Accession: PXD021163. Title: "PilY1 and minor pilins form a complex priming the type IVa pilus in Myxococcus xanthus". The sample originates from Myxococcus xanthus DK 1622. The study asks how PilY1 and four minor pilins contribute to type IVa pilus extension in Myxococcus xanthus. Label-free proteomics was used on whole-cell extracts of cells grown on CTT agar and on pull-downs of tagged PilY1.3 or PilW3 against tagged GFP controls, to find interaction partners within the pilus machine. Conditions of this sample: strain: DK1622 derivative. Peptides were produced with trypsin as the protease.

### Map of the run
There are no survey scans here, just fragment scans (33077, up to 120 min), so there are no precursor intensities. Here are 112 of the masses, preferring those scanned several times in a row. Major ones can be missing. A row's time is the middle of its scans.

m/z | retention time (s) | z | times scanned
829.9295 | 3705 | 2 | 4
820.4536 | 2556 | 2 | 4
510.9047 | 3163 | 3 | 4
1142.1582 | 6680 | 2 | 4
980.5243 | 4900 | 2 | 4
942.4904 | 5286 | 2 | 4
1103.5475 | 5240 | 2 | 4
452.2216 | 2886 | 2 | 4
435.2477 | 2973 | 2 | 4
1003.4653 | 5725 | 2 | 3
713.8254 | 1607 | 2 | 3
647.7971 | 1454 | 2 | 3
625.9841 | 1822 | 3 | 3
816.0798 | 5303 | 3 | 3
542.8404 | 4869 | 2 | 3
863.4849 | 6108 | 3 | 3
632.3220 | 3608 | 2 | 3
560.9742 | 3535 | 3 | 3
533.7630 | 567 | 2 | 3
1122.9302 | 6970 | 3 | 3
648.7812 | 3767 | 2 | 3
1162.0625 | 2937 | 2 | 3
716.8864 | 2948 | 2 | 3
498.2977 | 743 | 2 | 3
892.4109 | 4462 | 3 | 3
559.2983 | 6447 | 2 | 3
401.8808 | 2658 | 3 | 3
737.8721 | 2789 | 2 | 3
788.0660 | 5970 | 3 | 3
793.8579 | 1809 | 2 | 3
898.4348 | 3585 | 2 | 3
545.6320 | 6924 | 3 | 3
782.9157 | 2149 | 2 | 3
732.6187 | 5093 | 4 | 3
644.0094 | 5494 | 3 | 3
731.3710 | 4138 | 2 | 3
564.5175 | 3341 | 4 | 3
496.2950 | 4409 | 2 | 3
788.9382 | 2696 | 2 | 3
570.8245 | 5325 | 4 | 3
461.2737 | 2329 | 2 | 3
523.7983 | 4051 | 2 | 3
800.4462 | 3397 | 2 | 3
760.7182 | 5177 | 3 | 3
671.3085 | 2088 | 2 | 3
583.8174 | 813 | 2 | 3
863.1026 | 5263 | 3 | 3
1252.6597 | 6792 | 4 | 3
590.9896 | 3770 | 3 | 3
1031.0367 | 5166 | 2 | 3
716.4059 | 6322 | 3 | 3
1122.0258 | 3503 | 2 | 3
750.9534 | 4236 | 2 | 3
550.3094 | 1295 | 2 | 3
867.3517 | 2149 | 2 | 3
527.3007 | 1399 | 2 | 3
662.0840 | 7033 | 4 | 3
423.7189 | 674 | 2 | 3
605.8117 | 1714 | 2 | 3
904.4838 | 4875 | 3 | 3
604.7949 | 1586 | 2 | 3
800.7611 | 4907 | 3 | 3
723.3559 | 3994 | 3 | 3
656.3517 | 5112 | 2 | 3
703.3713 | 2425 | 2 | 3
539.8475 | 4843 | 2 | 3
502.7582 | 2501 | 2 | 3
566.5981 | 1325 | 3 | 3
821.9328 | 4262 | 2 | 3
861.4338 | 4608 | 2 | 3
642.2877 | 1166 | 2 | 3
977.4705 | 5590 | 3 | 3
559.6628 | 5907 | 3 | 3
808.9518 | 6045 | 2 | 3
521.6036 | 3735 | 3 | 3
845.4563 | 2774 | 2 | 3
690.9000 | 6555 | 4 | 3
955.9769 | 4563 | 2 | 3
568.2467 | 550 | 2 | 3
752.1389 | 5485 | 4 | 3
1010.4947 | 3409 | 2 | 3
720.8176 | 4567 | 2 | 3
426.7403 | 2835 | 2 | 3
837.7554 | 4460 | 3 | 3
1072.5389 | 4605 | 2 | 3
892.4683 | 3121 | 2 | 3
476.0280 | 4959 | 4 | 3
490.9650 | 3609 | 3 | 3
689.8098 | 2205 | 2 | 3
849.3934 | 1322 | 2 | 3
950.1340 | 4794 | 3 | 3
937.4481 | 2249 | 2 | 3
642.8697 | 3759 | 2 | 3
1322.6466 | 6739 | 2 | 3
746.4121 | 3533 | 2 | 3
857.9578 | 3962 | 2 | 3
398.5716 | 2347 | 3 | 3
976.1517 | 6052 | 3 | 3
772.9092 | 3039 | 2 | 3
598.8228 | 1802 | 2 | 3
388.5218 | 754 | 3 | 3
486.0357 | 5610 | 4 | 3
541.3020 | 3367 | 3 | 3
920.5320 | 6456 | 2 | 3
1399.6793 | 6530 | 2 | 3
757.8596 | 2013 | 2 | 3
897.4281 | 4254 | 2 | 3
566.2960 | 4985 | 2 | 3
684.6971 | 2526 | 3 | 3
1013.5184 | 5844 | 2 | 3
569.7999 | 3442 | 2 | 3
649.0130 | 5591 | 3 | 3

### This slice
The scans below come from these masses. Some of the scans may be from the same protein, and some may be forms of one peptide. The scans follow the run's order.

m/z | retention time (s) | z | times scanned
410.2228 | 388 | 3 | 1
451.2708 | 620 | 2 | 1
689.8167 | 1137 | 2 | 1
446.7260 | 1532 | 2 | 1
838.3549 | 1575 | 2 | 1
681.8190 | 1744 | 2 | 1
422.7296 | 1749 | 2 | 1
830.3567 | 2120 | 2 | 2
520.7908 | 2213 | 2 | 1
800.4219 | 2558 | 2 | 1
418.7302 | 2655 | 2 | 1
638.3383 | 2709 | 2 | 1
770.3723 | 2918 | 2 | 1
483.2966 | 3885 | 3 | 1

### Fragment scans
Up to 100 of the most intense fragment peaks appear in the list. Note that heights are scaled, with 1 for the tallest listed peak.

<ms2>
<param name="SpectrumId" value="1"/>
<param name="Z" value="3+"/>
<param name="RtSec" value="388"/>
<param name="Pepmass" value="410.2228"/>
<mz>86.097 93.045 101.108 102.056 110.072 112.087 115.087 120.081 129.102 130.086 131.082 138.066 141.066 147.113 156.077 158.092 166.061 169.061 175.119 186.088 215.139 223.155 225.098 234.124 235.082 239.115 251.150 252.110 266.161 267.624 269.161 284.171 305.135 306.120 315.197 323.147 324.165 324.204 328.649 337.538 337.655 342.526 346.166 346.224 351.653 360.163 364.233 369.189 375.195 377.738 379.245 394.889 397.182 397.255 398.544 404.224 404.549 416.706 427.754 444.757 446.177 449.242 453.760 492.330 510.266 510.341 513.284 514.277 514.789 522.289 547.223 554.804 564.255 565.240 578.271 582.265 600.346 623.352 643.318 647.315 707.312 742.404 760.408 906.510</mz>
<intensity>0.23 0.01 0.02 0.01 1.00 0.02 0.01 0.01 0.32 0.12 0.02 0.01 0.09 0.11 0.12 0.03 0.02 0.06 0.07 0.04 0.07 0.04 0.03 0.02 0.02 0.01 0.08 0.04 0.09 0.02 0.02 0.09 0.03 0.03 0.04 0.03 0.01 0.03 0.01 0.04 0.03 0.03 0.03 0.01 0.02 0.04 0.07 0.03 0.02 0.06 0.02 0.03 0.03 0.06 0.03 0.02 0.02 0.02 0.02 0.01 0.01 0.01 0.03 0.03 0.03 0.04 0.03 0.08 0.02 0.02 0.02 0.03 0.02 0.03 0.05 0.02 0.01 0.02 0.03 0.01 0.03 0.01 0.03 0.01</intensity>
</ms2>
Peptide: ANHSATHLLHK (prob. 99%)
Peak labels:
86.097	imm(L/I)
101.108	imm(K)
110.072	imm(H)
129.102	y(1)-H2O
130.086	y(1)-NH3
147.113	y(1)
158.092	a(2)
169.061	b(2)-NH3
186.088	b(2)
223.155	int(HL-CO)
225.098	int(HS)
239.115	int(TH)
251.150	int(HL)
252.110	int(NH)
266.161	y(2)-H2O
284.171	y(2)
305.135	b(3)-H2O
306.120	b(3)-NH3
323.147	b(3)
324.204	y(5)^2
351.653	b(7)-NH3^2
360.163	b(7)^2
364.233	int(HLL)
379.245	y(3)-H2O
397.182	int(HSAT)
397.255	y(3)
404.224	precursor-H2O^3
404.549	precursor-NH3^3
416.706	b(8)^2
444.757	y(8)-H2O^2
453.760	y(8)^2
492.330	y(4)-H2O
510.341	y(4)
513.284	y(9)-H2O^2
522.289	y(9)^2
564.255	b(6)-H2O
565.240	b(6)-NH3
582.265	b(6)
906.510	y(8)

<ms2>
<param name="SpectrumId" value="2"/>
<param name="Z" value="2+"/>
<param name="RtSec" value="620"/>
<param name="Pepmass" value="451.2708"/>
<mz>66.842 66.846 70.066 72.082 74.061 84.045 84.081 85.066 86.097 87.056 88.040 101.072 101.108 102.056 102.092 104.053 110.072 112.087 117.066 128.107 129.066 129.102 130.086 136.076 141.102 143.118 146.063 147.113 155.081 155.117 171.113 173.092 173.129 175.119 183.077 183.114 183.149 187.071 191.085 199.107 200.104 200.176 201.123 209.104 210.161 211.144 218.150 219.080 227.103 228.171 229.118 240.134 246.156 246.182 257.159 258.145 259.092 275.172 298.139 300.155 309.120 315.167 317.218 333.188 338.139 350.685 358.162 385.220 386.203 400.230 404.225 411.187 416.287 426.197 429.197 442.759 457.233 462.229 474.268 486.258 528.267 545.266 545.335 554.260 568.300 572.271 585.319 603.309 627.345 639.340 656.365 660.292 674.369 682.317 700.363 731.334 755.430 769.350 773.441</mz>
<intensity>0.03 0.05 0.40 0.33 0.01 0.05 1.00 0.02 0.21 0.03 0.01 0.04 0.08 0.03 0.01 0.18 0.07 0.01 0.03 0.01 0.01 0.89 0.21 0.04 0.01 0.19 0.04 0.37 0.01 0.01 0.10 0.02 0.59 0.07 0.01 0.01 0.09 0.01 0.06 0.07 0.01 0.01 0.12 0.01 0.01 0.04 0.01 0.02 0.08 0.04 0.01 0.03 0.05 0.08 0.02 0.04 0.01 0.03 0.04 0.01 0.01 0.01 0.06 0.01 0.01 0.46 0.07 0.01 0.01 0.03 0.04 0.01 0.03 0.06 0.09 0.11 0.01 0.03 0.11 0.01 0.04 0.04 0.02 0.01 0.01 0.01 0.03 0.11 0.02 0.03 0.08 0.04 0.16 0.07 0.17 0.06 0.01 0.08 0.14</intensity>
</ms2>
Peptide: KVEEVAVK (prob. 99%)
Peak labels:
72.082	imm(V)
84.045	imm(E-H2O)
84.081	imm(K-NH3)
101.108	a(1)
102.056	imm(E)
129.102	y(1)-H2O
130.086	y(1)-NH3
147.113	y(1)
200.176	a(2)
210.161	b(2)-H2O
211.144	b(2)-NH3
228.171	b(2)
246.182	y(2)
300.155	int(EVA)
317.218	y(3)
358.162	int(VEE)
416.287	y(4)
429.197	int(EEVA)
442.759	precursor-NH3^2
457.233	int(VEEV)
486.258	b(4)
545.335	y(5)
568.300	b(5)-NH3
585.319	b(5)
639.340	b(6)-NH3
656.365	b(6)
674.369	y(6)
755.430	b(7)
773.441	y(7)

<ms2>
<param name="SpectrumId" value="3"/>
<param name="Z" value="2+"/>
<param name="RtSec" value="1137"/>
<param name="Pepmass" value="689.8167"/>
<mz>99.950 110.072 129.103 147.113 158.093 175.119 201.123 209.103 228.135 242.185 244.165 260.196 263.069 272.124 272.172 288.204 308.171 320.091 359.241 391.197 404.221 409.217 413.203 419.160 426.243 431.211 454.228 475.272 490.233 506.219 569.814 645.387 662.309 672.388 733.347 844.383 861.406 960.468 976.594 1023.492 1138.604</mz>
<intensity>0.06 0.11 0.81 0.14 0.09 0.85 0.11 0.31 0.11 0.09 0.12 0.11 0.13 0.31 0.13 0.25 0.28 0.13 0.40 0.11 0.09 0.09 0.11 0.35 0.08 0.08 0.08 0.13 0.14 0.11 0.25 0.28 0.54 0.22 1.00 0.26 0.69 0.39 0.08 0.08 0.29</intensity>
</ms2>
Peptide: VGDM(ox)VQAGVDSER (prob. 99%)
Peak labels:
129.103	a(2)
158.093	y(1)-NH3
175.119	y(1)
228.135	int(VQ)
263.069	int(DM(ox))
272.124	b(3)
320.091	int(GDM(ox))
391.197	y(3)
419.160	b(4)
431.211	y(8)^2
454.228	b(5)-CH4SO
506.219	y(4)
662.309	y(6)
733.347	y(7)
844.383	y(8)-NH3
861.406	y(8)
960.468	y(9)

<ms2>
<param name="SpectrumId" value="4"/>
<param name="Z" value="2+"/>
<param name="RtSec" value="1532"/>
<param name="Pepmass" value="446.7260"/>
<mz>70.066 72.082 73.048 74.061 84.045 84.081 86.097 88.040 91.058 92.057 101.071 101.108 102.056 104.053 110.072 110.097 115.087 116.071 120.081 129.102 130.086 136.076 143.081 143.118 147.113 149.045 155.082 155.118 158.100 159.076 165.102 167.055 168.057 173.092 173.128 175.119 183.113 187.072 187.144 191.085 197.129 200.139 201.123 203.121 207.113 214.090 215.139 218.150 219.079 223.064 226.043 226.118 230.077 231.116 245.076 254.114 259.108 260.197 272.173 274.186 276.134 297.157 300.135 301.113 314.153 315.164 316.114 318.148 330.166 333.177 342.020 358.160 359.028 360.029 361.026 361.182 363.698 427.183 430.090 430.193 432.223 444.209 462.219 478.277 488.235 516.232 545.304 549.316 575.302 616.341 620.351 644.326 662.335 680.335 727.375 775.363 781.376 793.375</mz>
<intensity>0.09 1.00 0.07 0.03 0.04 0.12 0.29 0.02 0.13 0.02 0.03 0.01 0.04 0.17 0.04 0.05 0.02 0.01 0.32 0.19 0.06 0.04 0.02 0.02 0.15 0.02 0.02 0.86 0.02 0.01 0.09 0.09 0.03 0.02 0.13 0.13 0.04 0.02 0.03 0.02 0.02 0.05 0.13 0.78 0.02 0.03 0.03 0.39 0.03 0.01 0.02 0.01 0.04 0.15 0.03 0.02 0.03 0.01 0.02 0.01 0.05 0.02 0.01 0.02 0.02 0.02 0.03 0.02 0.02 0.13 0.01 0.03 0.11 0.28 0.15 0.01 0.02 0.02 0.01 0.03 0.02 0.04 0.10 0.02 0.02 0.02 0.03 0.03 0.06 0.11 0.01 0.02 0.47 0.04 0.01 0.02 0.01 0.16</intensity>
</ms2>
Peptide: VMSLEDAK (prob. 99%)
Peak labels:
72.082	imm(V)
84.045	imm(E-H2O)
84.081	imm(K-NH3)
86.097	imm(L/I)
88.040	imm(D)
101.108	imm(K)
102.056	imm(E)
104.053	imm(M)
129.102	y(1)-H2O
130.086	y(1)-NH3
147.113	y(1)
159.076	int(DA-CO)
187.072	int(DA)
191.085	int(MS-CO)
200.139	y(2)-H2O
201.123	y(2)-NH3
203.121	a(2)
218.150	y(2)
219.079	int(MS)
231.116	b(2)
245.076	int(ED)
300.135	b(3)-H2O
315.164	y(3)-H2O
316.114	int(EDA)
318.148	b(3)
330.166	int(SLE)
333.177	y(3)
358.160	int(LED)
444.209	y(4)-H2O
462.219	y(4)
575.302	y(5)
644.326	y(6)-H2O
662.335	y(6)
775.363	y(7)-H2O
793.375	y(7)

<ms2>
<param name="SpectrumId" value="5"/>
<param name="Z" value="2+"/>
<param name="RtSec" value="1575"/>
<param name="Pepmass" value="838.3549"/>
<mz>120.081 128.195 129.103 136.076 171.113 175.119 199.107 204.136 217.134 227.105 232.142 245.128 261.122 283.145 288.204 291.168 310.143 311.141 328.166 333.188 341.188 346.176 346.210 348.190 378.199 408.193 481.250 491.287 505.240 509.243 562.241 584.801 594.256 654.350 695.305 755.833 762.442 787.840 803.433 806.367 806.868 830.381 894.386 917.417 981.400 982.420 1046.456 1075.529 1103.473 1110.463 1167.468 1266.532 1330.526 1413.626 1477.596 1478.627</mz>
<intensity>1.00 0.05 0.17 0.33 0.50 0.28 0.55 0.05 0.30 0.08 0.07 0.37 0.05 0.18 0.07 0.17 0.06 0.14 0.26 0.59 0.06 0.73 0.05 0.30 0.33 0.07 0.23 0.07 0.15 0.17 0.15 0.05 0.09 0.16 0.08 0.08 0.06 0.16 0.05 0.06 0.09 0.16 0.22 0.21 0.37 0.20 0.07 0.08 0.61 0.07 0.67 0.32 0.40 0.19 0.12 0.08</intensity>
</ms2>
Peptide: TPFYGESGGQM(ox)GDTGR (prob. 99%)
Peak labels:
120.081	imm(F)
136.076	imm(Y)
171.113	a(2)
175.119	y(1)
199.107	b(2)
217.134	int(PF-CO)
232.142	y(2)
245.128	int(PF)
283.145	int(FY-CO)
311.141	int(FY)
328.166	b(3)-H2O
333.188	y(3)
346.176	b(3)
408.193	int(PFY)
505.240	y(5)
509.243	b(4)
594.256	int(PFYGE)
695.305	b(6)
755.833	y(15)-CH4SO^2
787.840	y(15)^2
894.386	y(9)
981.400	y(10)
1046.456	y(11)-CH4SO
1103.473	y(12)-CH4SO
1110.463	y(11)
1167.468	y(12)
1266.532	y(13)-CH4SO
1330.526	y(13)
1477.596	y(14)

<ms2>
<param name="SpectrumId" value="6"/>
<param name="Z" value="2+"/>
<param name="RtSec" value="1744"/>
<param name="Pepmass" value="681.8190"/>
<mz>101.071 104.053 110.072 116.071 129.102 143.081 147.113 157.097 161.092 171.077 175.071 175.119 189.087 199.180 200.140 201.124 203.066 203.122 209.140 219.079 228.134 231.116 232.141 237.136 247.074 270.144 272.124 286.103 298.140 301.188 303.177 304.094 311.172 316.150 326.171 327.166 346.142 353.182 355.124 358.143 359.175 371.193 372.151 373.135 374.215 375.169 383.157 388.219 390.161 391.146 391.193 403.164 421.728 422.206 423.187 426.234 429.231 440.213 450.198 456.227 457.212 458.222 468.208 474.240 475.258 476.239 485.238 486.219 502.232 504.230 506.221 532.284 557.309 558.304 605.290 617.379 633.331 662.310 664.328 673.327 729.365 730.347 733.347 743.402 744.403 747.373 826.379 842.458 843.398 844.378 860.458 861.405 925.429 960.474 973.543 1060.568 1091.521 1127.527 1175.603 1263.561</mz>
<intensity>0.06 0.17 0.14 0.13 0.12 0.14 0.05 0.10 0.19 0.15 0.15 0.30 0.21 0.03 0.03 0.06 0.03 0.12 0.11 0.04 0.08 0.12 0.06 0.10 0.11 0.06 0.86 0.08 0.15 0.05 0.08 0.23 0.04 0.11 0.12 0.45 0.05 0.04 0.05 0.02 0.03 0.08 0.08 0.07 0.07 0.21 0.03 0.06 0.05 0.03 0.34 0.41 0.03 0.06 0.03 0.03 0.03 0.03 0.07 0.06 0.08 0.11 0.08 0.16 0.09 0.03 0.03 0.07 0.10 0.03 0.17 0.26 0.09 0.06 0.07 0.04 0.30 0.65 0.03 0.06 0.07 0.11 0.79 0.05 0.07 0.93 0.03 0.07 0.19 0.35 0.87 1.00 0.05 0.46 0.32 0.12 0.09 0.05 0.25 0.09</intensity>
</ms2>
Relative to scan 3, the neutral mass is about 16.00 Da lighter. Recurring here: scan 3's b(3), y(1), y(3), y(4), y(6), y(7), y(8) and y(9). Shifted by that mass: scan 3's b(4) to 403.164.
Peptide: VGDMVQAGVDSER (prob. 99%)
Peak labels:
101.071	imm(Q)
104.053	imm(M)
129.102	a(2)
157.097	b(2)
175.071	int(DS-CO)
175.119	y(1)
200.140	int(VQ-CO)
203.066	int(DS)
203.122	int(MV-CO)
219.079	int(DM-CO)
228.134	int(VQ)
231.116	int(MV)
247.074	int(DM)
272.124	b(3)
304.094	int(GDM)
346.142	int(DMV)
359.175	int(MVQ)
375.169	a(4)
391.193	y(3)
403.164	b(4)
422.206	y(8)-H2O^2
474.240	a(5)
502.232	b(5)
506.221	y(4)
605.290	y(5)
662.310	y(6)
733.347	y(7)
843.398	y(8)-H2O
844.378	y(8)-NH3
861.405	y(8)
960.474	y(9)
1091.521	y(10)
1263.561	y(12)
Likely interfering peptide: STNSIINTGTAAGR/2 at m/z 681.85, with b(2) 189.087, y(2) 232.141, y(3) 303.177, y(4) 374.215, b(4) 390.161, y(6) 532.284, y(7) 633.331, y(8) 747.373, y(9) 860.458, y(10) 973.543, y(11) 1060.568

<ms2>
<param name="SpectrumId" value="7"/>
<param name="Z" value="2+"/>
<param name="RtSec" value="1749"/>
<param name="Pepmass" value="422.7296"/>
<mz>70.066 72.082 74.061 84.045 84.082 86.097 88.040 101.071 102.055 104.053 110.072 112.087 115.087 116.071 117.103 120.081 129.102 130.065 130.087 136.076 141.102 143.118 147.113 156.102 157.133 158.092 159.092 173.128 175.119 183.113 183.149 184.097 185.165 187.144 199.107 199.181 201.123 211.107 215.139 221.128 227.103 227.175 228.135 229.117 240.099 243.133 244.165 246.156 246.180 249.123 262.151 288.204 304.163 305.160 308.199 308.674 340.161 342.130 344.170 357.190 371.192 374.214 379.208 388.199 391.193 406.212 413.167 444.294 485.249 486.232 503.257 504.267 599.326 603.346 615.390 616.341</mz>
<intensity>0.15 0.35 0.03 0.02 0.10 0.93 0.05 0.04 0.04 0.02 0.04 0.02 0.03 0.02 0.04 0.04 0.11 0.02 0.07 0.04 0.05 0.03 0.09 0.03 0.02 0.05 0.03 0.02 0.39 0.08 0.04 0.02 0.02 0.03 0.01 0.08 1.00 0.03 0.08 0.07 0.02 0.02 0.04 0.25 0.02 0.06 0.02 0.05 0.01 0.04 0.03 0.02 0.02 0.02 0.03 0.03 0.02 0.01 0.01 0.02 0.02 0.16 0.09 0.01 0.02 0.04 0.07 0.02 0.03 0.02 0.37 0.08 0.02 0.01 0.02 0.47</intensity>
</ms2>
Peptide: DLLEQAR (prob. 98%)
Peak labels:
84.045	imm(E-H2O)
86.097	imm(L/I)
88.040	a(1)
101.071	imm(Q)
102.055	imm(E)
112.087	imm(R-NH3)
158.092	y(1)-NH3
175.119	y(1)
199.181	int(LL-CO)
201.123	a(2)
211.107	b(2)-H2O
215.139	int(LE-CO)
227.175	int(LL)
229.117	b(2)
243.133	int(LE)
246.156	y(2)
308.674	y(5)^2
357.190	y(3)-NH3
371.192	int(LEQ)
374.214	y(3)
485.249	y(4)-H2O
486.232	y(4)-NH3
503.257	y(4)
616.341	y(5)

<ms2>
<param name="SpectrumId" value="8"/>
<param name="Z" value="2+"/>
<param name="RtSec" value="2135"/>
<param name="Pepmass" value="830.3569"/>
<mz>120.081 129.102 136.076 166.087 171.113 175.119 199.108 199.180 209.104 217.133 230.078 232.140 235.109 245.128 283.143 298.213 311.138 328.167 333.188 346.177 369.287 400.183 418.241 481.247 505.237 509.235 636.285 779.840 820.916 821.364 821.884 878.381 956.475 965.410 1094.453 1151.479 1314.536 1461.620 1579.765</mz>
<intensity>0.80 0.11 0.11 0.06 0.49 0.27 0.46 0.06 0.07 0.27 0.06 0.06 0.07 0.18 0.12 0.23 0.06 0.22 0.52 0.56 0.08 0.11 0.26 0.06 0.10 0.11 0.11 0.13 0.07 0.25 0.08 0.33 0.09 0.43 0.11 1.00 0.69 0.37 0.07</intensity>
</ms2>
Relative to scan 5, this peptide measures about 16.00 Da lighter. Recurring here: that scan's b(2), b(3), b(4), y(1), y(2), y(3) and y(5). Moved by the same mass: scan 5's y(9) to 878.381, y(10) to 965.410, y(11) to 1094.453, y(12) to 1151.479, y(13) to 1314.536.
Peptide: TPFYGESGGQMGDTGR (prob. 99%)
Peak labels:
120.081	imm(F)
136.076	imm(Y)
171.113	a(2)
175.119	y(1)
199.108	b(2)
217.133	int(PF-CO)
232.140	y(2)
245.128	int(PF)
283.143	int(FY-CO)
311.138	int(FY)
328.167	b(3)-H2O
333.188	y(3)
346.177	b(3)
481.247	a(4)
505.237	y(5)
509.235	b(4)
636.285	y(6)
779.840	y(15)^2
821.364	y(8)
878.381	y(9)
965.410	y(10)
1094.453	y(11)
1151.479	y(12)
1314.536	y(13)
1461.620	y(14)

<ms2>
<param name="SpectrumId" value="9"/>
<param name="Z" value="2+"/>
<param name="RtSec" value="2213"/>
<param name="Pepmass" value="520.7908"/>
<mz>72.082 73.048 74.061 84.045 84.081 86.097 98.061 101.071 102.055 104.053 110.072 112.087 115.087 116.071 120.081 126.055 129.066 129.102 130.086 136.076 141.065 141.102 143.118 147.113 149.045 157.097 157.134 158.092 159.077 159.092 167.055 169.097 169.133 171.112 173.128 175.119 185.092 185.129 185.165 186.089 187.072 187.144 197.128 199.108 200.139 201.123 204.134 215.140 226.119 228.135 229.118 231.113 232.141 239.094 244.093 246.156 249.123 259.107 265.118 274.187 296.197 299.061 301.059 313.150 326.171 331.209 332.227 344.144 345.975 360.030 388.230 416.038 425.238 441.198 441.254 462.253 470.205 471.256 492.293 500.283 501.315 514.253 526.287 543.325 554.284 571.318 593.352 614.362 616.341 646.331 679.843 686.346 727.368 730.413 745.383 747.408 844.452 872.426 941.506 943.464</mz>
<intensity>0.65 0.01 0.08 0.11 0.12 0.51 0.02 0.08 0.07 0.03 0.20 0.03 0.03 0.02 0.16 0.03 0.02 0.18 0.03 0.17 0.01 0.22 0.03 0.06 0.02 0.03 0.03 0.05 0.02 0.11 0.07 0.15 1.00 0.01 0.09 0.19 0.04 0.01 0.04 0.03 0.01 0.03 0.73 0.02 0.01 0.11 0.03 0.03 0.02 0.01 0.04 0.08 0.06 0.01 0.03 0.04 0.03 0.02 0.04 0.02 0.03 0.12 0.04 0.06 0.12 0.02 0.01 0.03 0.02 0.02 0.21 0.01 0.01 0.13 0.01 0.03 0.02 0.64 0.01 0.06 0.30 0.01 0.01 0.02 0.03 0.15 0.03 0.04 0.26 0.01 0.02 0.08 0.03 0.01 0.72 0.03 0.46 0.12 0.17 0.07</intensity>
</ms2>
Peptide: VPVEDIGVGR (prob. 99%)
Peak labels:
72.082	imm(V)
84.045	imm(E-H2O)
86.097	imm(L/I)
102.055	imm(E)
112.087	imm(R-NH3)
129.102	int(GV-CO)
143.118	int(IG-CO)
157.097	int(GV)
158.092	y(1)-NH3
169.133	a(2)
171.112	int(IG)
175.119	y(1)
197.128	b(2)
201.123	int(VE-CO)
229.118	int(VE)
232.141	y(2)
296.197	b(3)
326.171	int(PVE)
331.209	y(3)
344.144	int(VED)
388.230	y(4)
425.238	b(4)
441.198	int(PVED)
462.253	y(9)-H2O^2
471.256	y(9)^2
501.315	y(5)
554.284	int(PVEDI)
616.341	y(6)
727.368	y(7)-H2O
745.383	y(7)
844.452	y(8)
941.506	y(9)

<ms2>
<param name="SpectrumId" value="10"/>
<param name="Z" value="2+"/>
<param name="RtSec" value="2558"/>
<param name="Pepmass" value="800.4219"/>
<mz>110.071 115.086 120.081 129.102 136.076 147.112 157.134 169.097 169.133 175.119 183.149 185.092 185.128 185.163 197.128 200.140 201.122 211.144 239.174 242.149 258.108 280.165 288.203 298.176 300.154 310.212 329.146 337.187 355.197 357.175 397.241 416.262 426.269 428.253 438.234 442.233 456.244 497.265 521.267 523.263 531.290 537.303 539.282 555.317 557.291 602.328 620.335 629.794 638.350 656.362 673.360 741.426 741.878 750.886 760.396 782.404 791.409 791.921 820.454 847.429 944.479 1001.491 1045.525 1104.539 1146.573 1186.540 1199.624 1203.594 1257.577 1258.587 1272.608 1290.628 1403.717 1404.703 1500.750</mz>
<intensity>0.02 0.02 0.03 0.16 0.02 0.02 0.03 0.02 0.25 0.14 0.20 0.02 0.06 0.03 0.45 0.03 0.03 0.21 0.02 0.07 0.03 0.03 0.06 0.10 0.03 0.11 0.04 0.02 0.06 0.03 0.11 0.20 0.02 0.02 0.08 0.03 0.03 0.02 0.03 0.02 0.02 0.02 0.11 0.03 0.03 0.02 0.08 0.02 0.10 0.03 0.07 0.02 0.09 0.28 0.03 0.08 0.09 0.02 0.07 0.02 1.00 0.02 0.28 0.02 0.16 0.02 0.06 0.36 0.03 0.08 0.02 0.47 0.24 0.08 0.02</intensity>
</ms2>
Peptide: VPLSGTTPSSAADQLR (prob. 99%)
Peak labels:
169.133	a(2)
175.119	y(1)
183.149	int(PL-CO)
185.092	int(PS)
197.128	b(2)
201.122	int(LS)
211.144	int(PL)
242.149	int(QL)
258.108	int(AAD)
280.165	int(PLS-H2O)
288.203	y(2)
298.176	int(PLS)
300.154	int(TTP)
310.212	b(3)
355.197	int(PLSG)
357.175	int(DQL)
397.241	b(4)
416.262	y(3)
456.244	int(PLSGT)
523.263	y(10)^2
531.290	y(4)
537.303	b(6)-H2O
555.317	b(6)
557.291	int(PLSGTT)
602.328	y(5)
638.350	b(7)-H2O
656.362	b(7)
673.360	y(6)
741.878	y(15)-H2O^2
750.886	y(15)^2
760.396	y(7)
791.409	precursor-H2O^2
847.429	y(8)
944.479	y(9)
1045.525	y(10)
1146.573	y(11)
1203.594	y(12)
1272.608	y(13)-H2O
1290.628	y(13)
1403.717	y(14)
1500.750	y(15)

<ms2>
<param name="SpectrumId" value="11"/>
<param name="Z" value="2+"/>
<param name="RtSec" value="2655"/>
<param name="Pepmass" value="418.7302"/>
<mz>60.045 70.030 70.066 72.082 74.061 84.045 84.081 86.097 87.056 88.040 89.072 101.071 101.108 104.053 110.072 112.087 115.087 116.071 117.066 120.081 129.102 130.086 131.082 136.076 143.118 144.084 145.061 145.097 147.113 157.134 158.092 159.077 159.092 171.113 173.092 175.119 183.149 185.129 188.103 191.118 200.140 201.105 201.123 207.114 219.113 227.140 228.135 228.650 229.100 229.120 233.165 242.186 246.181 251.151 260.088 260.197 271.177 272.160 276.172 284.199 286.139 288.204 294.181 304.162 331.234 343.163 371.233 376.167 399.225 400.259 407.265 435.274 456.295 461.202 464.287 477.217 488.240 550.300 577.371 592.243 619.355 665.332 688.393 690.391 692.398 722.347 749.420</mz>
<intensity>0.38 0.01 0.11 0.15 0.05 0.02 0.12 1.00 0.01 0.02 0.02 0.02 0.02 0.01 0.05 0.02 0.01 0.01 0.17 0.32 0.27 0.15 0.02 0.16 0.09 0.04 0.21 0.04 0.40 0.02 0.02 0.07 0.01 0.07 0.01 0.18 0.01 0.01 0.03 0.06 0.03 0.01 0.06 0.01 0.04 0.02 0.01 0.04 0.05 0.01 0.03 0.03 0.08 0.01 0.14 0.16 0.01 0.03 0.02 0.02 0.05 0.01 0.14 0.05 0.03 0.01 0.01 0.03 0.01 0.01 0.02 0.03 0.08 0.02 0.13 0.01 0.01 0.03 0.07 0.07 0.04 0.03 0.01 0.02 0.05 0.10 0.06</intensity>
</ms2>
Peptide: SGDIGLFK (prob. 99%)
Peak labels:
60.045	a(1)
84.081	imm(K-NH3)
86.097	imm(L/I)
88.040	imm(D)
101.108	imm(K)
117.066	a(2)
120.081	imm(F)
129.102	y(1)-H2O
130.086	y(1)-NH3
143.118	int(IG-CO)
145.061	b(2)
147.113	y(1)
171.113	int(IG)
201.123	int(DI-CO)
229.120	int(DI)
260.088	b(3)
276.172	y(2)-H2O
284.199	int(IGL)
286.139	int(GDI)
294.181	y(2)
343.163	int(GDIG)
399.225	int(DIGL)
407.265	y(3)
464.287	y(4)
577.371	y(5)
692.398	y(6)
749.420	y(7)

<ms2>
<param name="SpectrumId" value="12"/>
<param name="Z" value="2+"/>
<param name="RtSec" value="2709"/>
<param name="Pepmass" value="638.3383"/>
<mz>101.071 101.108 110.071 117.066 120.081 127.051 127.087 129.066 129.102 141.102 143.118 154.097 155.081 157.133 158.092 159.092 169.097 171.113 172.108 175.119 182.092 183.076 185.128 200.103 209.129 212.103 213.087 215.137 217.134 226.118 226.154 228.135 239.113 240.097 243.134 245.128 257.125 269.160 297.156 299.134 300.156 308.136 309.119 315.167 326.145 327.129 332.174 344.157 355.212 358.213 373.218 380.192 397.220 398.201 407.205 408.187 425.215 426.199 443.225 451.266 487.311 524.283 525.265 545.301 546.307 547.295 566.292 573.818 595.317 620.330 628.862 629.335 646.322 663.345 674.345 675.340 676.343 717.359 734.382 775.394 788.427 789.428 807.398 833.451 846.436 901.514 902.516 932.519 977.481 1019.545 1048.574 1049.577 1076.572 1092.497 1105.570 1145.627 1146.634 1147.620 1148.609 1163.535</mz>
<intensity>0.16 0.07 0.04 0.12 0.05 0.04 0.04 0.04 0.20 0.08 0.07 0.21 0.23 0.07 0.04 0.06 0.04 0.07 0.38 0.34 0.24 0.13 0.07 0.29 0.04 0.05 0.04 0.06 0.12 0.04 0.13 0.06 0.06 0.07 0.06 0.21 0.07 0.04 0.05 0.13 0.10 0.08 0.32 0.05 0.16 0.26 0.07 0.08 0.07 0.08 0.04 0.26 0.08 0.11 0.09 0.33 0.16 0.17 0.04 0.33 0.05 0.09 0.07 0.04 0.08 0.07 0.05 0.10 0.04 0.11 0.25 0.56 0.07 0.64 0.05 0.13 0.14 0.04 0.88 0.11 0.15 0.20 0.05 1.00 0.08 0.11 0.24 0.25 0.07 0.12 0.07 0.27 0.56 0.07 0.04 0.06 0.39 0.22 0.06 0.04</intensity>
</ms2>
Peptide: QAGSVVAPDYLR (prob. 99%)
Peak labels:
101.071	a(1)
129.066	int(AG)
141.102	int(AP-CO)
143.118	int(VA-CO)
158.092	y(1)-NH3
169.097	int(AP)
171.113	int(VA)
172.108	a(2)
175.119	y(1)
182.092	b(2)-H2O
183.076	b(2)-NH3
200.103	b(2)
213.087	int(PD)
239.113	b(3)-H2O
240.097	b(3)-NH3
257.125	b(3)
315.167	int(AGSV)
326.145	b(4)-H2O
327.129	b(4)-NH3
344.157	b(4)
425.215	b(5)-H2O
426.199	b(5)-NH3
443.225	b(5)
451.266	y(3)
524.283	b(6)-H2O
525.265	b(6)-NH3
566.292	y(4)
595.317	b(7)-H2O
629.335	precursor-H2O^2
646.322	y(5)-NH3
663.345	y(5)
717.359	y(6)-NH3
734.382	y(6)
807.398	b(9)-H2O
833.451	y(7)
932.519	y(8)
1019.545	y(9)
1076.572	y(10)
1147.620	y(11)
Likely interfering peptide: KPFLLEANVSR/2 at m/z 637.37, with b(2) 226.154, y(6) 675.340, y(7) 788.427, y(8) 901.514, y(9) 1048.574, y(10) 1145.627

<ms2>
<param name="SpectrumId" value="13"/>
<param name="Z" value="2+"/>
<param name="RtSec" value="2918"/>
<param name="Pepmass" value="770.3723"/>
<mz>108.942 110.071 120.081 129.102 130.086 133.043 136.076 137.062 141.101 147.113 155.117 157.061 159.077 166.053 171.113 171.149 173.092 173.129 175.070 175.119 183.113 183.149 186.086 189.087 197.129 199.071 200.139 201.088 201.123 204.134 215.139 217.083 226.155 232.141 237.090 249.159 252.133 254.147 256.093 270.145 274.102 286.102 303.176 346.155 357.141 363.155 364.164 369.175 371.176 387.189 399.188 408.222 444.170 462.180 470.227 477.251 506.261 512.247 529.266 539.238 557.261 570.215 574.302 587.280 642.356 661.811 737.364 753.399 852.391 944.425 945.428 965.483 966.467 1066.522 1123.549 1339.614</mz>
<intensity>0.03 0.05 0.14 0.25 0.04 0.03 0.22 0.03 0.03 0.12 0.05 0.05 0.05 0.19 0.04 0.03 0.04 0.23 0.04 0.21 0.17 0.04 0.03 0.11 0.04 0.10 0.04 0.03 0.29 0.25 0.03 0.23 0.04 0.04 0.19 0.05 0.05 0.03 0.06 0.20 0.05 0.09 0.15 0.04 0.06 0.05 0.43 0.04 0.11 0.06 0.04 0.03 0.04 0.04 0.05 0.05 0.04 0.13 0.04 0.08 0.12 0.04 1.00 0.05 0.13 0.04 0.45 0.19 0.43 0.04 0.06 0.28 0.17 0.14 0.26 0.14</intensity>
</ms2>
Peptide: LSSEGTIDYPLC(cam)GK (prob. 99%)
Peak labels:
129.102	y(1)-H2O
130.086	y(1)-NH3
133.043	imm(C(cam))
136.076	imm(Y)
147.113	y(1)
157.061	int(SS-H2O)
159.077	int(GT)
173.129	a(2)
175.070	int(SS)
183.113	b(2)-H2O
189.087	int(SE-CO)
197.129	int(TI-H2O)
199.071	int(SE-H2O)
201.123	b(2)
204.134	y(2)
215.139	int(TI)
217.083	int(SE)
256.093	int(SEG-H2O)
270.145	b(3)-H2O
274.102	int(SEG)
346.155	y(3)-H2O
364.164	y(3)
371.176	int(PLC(cam))
387.189	int(GTID)
399.188	b(4)-H2O
477.251	y(4)
557.261	b(6)-H2O
574.302	y(5)
737.364	y(6)
852.391	y(7)
965.483	y(8)
1066.522	y(9)
1123.549	y(10)
1339.614	y(12)

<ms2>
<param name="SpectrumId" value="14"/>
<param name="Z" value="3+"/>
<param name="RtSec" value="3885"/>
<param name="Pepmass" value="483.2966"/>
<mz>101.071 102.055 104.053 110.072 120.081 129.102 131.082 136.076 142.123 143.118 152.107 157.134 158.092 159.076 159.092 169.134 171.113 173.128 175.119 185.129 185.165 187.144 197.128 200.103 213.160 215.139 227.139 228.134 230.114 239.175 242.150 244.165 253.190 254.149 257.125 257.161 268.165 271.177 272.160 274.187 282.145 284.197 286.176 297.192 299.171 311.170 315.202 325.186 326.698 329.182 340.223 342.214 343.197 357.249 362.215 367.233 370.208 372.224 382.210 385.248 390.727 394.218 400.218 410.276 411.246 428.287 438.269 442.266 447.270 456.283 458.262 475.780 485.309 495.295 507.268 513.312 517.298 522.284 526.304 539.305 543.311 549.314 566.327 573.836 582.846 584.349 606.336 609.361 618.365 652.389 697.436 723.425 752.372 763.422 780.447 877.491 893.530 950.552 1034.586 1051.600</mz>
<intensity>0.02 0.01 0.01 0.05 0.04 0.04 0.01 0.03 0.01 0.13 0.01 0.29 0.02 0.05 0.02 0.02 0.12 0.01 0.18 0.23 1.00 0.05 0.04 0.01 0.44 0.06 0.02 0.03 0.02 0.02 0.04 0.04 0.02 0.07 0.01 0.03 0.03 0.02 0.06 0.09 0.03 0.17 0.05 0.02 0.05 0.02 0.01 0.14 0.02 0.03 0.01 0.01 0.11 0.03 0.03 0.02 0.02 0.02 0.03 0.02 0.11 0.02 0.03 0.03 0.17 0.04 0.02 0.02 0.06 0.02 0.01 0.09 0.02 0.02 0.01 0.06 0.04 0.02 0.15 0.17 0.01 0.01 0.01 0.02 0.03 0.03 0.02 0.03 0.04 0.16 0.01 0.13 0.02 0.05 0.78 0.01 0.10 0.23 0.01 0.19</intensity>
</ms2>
Peptide: IVALTGIGALQHVR (prob. 99%)
Peak labels:
101.071	imm(Q)
110.072	imm(H)
131.082	int(TG-CO)
143.118	int(VA-CO)
157.134	int(AL-CO)
158.092	y(1)-NH3
159.076	int(TG)
171.113	int(VA)
175.119	y(1)
185.129	int(AL)
185.165	a(2)
187.144	int(LT-CO)
197.128	int(LT-H2O)
213.160	b(2)
215.139	int(LT)
228.134	int(GIG)
242.150	int(LQ)
254.149	int(LTG-H2O)
257.161	y(2)-NH3
268.165	int(ALT-H2O)
272.160	int(LTG)
274.187	y(2)
284.197	b(3)
286.176	int(ALT)
299.171	int(GIGA)
326.698	y(5)^2
329.182	int(TGIG)
343.197	int(ALTG)
362.215	y(6)^2
370.208	int(GALQ)
382.210	y(7)-NH3^2
390.727	y(7)^2
394.218	y(3)-NH3
411.246	y(3)
447.270	y(8)^2
475.780	y(9)^2
517.298	y(10)-H2O^2
526.304	y(10)^2
539.305	y(4)
573.836	y(11)-H2O^2
582.846	y(11)^2
609.361	y(12)-H2O^2
618.365	y(12)^2
652.389	y(5)
723.425	y(6)
763.422	y(7)-NH3
780.447	y(7)
893.530	y(8)
950.552	y(9)
1051.600	y(10)

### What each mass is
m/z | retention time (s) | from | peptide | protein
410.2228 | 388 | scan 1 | ANHSATHLLHK | alaS
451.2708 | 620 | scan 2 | KVEEVAVK | alaS
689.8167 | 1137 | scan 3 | VGDM(ox)VQAGVDSER | alaS
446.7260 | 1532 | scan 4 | VMSLEDAK | alaS
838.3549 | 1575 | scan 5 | TPFYGESGGQM(ox)GDTGR | alaS
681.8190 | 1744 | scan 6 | VGDMVQAGVDSER | alaS
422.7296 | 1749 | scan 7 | DLLEQAR | alaS
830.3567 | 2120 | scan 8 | TPFYGESGGQMGDTGR | alaS
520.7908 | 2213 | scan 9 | VPVEDIGVGR | Polysaccharide biosynthesis/export protein (Q1DB14)
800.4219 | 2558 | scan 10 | VPLSGTTPSSAADQLR | Polysaccharide biosynthesis/export protein (Q1DB14)
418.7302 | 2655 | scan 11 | SGDIGLFK | alaS
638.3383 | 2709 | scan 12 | QAGSVVAPDYLR | alaS
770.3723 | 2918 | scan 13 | LSSEGTIDYPLC(cam)GK | Polysaccharide biosynthesis/export protein (Q1DB14)
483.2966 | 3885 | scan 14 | IVALTGIGALQHVR | alaS

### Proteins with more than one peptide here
- Scans 1, 2, 3, 4, 5, 6, 7, 8, 11, 12 and 14: 9 peptides of Alanine--tRNA ligase (alaS, Q1D084). These scans cover residues 513-528, 564-576, 582-592, 604-615, 650-657, 694-701, 715-728, 765-772 and 780-786 of its 898 residues.
- Scans 9, 10 and 13: 3 peptides of Polysaccharide biosynthesis/export protein (MXAN_1915, Q1DB14). These scans cover residues 69-98 and 176-185 of its 204 residues.